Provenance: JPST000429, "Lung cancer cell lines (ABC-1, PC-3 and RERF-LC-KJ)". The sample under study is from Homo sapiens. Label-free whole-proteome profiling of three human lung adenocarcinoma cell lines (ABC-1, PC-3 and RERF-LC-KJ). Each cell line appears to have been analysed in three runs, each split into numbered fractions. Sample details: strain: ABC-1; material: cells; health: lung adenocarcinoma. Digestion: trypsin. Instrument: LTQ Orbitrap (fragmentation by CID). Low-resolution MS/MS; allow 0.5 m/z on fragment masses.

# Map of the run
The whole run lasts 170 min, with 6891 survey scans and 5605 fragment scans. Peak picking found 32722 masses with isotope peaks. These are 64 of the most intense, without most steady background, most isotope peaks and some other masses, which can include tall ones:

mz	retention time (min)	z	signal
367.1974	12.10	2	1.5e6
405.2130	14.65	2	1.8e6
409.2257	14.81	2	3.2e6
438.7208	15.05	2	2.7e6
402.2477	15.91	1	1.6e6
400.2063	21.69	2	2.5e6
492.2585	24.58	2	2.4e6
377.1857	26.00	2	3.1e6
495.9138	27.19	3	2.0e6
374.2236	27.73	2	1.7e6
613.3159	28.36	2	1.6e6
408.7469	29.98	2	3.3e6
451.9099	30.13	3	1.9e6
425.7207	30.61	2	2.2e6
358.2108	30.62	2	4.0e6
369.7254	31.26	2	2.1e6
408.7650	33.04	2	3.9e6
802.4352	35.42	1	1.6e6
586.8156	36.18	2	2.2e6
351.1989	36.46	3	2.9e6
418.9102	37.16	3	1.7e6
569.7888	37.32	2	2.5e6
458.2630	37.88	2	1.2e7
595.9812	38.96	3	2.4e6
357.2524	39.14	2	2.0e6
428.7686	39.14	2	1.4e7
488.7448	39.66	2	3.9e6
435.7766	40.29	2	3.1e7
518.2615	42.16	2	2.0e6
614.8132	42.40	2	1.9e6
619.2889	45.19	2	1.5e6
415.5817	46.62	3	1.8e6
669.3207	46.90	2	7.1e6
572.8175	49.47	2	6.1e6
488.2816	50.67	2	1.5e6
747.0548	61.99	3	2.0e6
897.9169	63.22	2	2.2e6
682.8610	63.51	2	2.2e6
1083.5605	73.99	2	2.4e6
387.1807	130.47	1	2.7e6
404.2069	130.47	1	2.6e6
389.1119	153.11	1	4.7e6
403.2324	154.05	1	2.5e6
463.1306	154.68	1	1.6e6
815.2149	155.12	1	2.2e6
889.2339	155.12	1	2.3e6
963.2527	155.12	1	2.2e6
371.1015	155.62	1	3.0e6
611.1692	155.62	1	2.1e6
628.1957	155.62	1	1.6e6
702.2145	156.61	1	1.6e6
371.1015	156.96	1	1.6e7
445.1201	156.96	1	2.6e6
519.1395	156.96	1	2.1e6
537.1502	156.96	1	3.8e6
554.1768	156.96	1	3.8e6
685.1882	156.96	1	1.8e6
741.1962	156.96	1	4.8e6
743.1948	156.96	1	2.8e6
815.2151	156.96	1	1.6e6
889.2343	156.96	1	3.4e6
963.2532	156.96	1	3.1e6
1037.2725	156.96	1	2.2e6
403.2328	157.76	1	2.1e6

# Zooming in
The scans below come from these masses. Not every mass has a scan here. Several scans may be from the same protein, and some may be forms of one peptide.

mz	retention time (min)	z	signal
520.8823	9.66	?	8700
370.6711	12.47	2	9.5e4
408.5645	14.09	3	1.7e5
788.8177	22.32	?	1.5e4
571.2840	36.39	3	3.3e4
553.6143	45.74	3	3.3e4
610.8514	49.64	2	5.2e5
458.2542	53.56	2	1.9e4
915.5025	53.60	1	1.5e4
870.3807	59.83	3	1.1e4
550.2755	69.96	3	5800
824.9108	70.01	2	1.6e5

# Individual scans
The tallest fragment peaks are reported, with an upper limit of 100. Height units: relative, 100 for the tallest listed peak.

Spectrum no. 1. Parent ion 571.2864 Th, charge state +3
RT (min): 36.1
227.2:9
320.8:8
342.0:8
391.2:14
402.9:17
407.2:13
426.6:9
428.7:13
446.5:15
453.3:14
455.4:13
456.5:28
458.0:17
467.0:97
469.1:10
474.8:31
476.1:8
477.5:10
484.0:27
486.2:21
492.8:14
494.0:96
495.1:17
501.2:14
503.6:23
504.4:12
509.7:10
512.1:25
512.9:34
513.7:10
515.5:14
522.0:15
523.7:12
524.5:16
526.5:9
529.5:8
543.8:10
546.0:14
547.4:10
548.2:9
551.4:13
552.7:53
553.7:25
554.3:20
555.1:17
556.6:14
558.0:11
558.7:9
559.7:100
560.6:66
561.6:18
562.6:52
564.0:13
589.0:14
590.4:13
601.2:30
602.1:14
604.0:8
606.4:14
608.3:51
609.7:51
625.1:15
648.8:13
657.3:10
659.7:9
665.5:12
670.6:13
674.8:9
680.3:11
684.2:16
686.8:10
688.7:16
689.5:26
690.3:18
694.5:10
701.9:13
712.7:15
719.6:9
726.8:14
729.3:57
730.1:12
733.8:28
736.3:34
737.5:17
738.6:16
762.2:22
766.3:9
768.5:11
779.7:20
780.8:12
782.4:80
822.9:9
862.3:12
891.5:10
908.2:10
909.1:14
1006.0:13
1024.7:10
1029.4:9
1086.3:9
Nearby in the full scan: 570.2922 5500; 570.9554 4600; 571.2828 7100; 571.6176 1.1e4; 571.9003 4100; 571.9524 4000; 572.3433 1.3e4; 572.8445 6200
Peak annotations: 467.0 b8(2+), 494.0 y4, 552.7 b10(2+), 609.7 b11(2+), 608.3 y5, 689.5 b6, 495.1 y4 isotope, 701.9 b13(2+), 455.4 y8(2+)
ID: VHPEIINEN[Deamidated]GNPSYK
Match probability: 0.60
Other possibilities: VHPEIIN[Deamidated]ENGNPSYK, probability 0.35
Localization is not certain.

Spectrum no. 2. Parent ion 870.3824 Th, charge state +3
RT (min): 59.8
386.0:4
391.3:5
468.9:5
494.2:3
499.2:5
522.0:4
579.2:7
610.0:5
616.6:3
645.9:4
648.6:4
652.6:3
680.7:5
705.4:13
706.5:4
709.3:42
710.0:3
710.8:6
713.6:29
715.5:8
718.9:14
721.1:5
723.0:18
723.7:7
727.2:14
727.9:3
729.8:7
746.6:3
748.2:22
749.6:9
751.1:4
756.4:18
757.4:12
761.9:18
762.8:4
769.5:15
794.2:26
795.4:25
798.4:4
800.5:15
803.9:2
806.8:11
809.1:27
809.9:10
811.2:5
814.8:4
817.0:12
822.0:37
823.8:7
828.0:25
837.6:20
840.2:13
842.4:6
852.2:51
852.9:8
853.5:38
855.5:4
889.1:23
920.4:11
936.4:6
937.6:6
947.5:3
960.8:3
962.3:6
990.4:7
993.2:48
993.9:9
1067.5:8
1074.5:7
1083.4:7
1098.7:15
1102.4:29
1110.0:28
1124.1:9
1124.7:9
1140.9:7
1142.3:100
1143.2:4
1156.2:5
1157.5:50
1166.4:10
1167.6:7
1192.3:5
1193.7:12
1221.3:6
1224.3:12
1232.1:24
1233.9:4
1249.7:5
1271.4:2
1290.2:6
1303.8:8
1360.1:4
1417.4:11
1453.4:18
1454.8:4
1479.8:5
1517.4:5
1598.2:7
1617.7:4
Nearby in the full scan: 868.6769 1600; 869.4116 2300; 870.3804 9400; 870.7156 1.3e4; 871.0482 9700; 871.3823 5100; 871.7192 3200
Peak annotations: 1142.3 y20(2+), 1157.5 b20-H2O(2+), 993.2 y9, 709.3 y13(2+), 1110.0 b19(2+), 809.1 b13(2+), 1232.1 b21(2+), 837.6 b14(2+), 761.9 y20(3+), 1098.7 y19(2+), 840.2 y15(2+), 705.4 y6, 1166.4 b20(2+), 1303.8 y11, 990.4 y17(2+), 1074.5 b18(2+), 936.4 y8, 1249.7 b10, 680.7 y12(2+), 391.3 y3, 706.5 y6 isotope
ID: YYSSEYHYVGGFYGGC[+71.0371]NEALMK
Match probability: 0.90

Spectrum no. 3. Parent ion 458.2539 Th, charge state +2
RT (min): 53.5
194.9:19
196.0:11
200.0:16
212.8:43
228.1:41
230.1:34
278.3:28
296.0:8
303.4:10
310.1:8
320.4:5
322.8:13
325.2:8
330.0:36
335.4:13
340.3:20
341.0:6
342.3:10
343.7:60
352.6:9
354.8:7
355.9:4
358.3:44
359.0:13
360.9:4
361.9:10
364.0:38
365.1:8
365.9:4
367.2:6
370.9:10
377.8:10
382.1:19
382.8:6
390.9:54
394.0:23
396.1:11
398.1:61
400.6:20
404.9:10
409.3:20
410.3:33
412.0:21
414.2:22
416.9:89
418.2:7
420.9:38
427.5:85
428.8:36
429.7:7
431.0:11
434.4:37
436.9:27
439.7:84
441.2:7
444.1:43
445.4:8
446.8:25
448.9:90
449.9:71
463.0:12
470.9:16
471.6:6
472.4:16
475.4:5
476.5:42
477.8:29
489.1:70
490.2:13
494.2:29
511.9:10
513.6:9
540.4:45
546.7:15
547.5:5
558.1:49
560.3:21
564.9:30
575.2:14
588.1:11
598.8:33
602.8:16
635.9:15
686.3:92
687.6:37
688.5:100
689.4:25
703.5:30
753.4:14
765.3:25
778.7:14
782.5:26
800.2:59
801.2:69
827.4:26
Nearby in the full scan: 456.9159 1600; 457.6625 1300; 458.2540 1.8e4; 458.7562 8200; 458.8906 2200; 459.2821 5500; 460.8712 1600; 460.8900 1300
Peak annotations: 686.3 b6, 448.9 precursor-H2O(2+), 489.1 y4, 800.2 b7, 558.1 b5, 358.3 y3, 230.1 y2, 409.3 b4-H2O, 490.2 y4 isotope, 296.0 b3-H2O, 341.0 y3-NH3
ID: VITIMQNP
Match probability: 0.95

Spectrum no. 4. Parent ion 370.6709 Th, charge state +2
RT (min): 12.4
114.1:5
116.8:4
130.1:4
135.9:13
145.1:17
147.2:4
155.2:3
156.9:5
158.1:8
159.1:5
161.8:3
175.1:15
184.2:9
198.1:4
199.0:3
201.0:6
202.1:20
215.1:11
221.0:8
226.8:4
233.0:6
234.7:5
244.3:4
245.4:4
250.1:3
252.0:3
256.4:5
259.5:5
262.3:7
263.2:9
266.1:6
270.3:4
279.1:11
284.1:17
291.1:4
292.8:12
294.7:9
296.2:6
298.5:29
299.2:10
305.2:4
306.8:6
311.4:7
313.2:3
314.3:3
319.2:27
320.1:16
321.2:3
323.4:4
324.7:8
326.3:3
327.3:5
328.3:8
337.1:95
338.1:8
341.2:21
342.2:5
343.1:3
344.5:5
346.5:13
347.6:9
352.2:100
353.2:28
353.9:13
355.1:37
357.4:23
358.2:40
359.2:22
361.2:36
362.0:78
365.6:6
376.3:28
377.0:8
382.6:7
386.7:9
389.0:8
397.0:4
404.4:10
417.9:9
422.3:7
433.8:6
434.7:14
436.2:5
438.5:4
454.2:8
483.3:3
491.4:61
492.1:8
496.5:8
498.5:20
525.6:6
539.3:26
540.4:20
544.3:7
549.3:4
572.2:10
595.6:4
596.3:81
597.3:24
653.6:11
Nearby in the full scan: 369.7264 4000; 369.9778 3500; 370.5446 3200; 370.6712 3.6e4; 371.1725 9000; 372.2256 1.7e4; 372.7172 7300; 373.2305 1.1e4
Peak annotations: 596.3 y6, 362.0 precursor-H2O(2+), 376.3 y4, 319.2 y3, 539.3 y5, 597.3 y6 isotope, 202.1 b3, 145.1 b2, 175.1 y1, 158.1 y1-NH3, 422.3 b5
ID: SGGYGGSR
Match probability: 0.99

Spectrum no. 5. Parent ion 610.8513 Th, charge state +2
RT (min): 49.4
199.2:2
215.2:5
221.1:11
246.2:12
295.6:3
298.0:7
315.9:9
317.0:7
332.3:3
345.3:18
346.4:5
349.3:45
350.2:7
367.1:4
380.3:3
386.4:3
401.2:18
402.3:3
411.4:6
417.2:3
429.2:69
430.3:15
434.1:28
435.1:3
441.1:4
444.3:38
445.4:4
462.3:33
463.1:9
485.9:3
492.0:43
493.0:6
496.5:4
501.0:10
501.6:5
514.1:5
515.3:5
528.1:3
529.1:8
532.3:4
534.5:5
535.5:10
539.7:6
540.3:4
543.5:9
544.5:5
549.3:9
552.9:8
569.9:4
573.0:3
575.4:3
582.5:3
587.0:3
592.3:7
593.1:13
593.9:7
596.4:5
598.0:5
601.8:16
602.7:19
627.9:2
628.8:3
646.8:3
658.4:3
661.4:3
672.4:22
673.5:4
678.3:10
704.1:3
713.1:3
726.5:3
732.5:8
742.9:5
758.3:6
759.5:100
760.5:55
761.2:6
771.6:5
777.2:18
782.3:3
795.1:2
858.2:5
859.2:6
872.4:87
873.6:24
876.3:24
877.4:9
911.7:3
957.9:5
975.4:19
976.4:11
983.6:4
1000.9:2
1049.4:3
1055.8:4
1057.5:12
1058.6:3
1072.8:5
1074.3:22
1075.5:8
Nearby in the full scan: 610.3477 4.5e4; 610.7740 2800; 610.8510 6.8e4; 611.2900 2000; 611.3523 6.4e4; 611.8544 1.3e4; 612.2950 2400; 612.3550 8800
Peak annotations: 759.5 y7, 872.4 y8, 760.5 y7 isotope, 349.3 b3, 444.3 y4, 462.3 b4, 434.1 a4, 876.3 b8, 873.6 y8 isotope, 672.4 y6, 1074.3 b10, 975.4 b9, 345.3 y3, 777.2 b7, 601.8 precursor-H2O(2+), 1057.5 y10, 246.2 y2, 976.4 b9 isotope, 221.1 b2, 678.3 b6, 501.0 y9(2+), 877.4 b8 isotope, 543.5 y5, 463.1 b4 isotope, 549.3 b5, 1075.5 b10 isotope, 350.2 b3 isotope, 544.5 y5 isotope, 673.5 y6 isotope, 1058.6 y10 isotope
ID: YGQISEVVVVK
Match probability: 0.99

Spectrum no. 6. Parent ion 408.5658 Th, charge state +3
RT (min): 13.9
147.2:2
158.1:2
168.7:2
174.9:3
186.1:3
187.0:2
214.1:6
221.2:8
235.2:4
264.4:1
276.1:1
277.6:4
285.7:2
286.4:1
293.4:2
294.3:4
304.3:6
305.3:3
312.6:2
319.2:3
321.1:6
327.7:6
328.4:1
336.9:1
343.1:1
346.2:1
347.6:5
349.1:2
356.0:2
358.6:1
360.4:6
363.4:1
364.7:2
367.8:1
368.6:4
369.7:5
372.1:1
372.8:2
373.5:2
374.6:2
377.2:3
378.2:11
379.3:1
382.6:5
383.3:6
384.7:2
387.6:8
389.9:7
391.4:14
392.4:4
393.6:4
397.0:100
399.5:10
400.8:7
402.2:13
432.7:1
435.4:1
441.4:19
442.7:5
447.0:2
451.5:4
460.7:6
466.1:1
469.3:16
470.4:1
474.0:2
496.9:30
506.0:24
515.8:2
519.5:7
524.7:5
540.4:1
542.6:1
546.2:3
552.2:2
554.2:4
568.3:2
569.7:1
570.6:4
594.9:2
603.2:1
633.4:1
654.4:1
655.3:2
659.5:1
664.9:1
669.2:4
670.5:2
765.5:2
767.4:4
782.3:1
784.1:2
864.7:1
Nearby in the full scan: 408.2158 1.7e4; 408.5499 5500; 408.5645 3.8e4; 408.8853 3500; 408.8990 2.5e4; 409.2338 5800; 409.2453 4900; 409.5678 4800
Peak annotations: 496.9 b8(2+), 441.4 y4, 402.2 precursor-H2O(3+), 399.5 b3-H2O, 304.3 b2
ID: FRLHDLLPPD picked at isotope +1
Match probability: 0.30

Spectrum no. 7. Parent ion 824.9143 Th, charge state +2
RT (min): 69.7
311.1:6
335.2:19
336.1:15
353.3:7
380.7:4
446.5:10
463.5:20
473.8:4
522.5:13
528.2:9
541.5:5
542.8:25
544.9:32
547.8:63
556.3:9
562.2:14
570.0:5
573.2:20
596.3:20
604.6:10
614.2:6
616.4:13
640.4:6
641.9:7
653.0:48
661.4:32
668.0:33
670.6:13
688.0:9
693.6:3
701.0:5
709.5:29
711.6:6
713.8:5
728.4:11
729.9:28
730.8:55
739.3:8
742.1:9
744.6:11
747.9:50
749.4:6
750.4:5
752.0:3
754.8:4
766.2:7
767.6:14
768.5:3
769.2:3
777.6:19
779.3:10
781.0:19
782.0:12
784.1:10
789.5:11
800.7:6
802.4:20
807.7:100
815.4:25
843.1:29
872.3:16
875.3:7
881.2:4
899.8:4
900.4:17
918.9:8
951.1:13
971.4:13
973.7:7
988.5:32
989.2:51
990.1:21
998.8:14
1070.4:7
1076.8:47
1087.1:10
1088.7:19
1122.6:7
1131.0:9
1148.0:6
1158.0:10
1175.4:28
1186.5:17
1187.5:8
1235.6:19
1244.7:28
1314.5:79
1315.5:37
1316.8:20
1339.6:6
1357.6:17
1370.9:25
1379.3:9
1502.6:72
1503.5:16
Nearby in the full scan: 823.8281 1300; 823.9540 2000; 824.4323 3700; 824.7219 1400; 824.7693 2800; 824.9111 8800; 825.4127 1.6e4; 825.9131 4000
Peak annotations: 1314.5 b11, 1502.6 b13, 989.2 y9, 1076.8 y10, 1315.5 b11 isotope, 988.5 b8, 661.4 y6, 1175.4 y11, 990.1 y9 isotope, 573.2 b4, 335.2 y3, 1186.5 b10, 900.4 y8-H2O, 1503.5 b13 isotope, 562.2 y5, 971.4 b8-NH3 or y9-H2O, 789.5 y7, 1187.5 b10 isotope, 1070.4 b9-NH3, 311.1 b2
ID: YFYVSAEQVVQGMK
Match probability: 0.99

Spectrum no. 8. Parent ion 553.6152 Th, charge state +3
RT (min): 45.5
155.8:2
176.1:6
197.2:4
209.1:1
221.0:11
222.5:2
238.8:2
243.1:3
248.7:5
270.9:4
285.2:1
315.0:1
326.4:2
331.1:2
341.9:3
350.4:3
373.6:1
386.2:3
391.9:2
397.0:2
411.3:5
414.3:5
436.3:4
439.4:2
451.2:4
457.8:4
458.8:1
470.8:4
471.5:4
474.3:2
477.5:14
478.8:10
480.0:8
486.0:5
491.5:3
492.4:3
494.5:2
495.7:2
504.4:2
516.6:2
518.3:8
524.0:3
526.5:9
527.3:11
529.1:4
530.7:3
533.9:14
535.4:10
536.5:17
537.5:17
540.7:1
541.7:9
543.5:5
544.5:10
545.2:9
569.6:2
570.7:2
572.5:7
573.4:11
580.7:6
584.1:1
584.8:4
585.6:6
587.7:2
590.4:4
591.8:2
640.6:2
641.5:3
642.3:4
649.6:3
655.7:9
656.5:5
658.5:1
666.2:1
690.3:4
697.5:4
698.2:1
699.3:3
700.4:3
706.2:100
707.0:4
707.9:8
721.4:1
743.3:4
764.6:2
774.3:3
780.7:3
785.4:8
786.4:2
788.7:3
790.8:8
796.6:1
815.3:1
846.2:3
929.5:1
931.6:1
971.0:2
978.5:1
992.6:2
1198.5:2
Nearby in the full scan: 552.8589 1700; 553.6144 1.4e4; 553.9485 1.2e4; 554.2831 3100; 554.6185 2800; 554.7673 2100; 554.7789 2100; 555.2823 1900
Peak annotations: -
ID: not identified

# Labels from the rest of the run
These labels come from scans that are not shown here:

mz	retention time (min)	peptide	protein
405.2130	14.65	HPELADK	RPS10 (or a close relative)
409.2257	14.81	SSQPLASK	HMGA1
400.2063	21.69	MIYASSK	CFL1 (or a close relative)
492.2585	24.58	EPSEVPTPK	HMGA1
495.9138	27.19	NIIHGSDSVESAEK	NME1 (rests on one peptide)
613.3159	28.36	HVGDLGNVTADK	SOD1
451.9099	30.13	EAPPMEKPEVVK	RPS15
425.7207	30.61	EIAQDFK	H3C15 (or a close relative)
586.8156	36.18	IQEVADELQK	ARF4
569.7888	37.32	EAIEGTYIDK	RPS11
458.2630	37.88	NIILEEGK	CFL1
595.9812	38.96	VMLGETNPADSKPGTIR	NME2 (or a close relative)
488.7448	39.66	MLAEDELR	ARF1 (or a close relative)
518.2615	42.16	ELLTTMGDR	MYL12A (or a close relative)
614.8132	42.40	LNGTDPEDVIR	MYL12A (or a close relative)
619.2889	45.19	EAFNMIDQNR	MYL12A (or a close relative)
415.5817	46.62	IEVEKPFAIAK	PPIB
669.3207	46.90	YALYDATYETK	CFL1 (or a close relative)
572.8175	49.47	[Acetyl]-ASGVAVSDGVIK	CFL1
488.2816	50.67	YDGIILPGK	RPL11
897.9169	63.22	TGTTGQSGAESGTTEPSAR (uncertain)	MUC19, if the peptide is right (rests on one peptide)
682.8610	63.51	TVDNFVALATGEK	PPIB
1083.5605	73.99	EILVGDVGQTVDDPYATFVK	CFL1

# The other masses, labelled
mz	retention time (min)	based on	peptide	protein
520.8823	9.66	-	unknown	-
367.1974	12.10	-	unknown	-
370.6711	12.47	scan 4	SGGYGGSR	CIRBP
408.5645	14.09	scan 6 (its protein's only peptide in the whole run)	FRLHDLLPPD picked at isotope +1 (only a guess)	CTDSPL2, if the peptide is right (rests on one peptide)
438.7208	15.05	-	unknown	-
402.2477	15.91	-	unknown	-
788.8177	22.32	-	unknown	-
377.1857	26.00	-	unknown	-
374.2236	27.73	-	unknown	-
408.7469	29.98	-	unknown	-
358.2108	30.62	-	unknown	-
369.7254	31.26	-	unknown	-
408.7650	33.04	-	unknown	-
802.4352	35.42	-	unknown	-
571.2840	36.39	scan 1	VHPEIINEN[Deamidated]GNPSYK (site uncertain)	TXNDC12
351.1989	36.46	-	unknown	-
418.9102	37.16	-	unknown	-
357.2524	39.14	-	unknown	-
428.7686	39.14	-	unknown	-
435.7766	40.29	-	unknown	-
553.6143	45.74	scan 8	unknown	-
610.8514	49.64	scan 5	YGQISEVVVVK	CIRBP
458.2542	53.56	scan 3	VITIMQNP	RPS18
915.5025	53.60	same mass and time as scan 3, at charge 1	VITIMQNP	RPS18
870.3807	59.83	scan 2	YYSSEYHYVGGFYGGC[+71.0371]NEALMK	CTSC
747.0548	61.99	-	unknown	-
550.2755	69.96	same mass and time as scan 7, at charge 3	YFYVSAEQVVQGMK	TXNDC12
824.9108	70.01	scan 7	YFYVSAEQVVQGMK	TXNDC12
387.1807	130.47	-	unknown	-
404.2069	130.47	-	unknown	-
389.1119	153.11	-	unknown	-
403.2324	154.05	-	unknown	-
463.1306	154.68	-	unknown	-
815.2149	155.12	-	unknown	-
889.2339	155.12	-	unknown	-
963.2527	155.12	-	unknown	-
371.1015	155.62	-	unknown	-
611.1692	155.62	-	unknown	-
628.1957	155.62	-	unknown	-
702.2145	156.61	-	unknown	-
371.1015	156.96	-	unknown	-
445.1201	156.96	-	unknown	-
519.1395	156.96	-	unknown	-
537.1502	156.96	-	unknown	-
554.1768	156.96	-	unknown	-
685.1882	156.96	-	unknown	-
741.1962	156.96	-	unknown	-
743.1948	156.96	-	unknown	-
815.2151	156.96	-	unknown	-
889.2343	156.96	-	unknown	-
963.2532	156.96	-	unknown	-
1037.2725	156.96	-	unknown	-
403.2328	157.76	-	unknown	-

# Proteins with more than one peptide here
- Scans 1 and 7: 2 peptides of Thioredoxin domain-containing protein 12 (TXNDC12, O95881). These scans cover residues 124-152 of its 172 residues.
- Scans 4 and 5: 2 peptides of Cold-inducible RNA-binding protein (CIRBP, Q14011). These scans cover residues 29-39 and 132-139 of its 172 residues.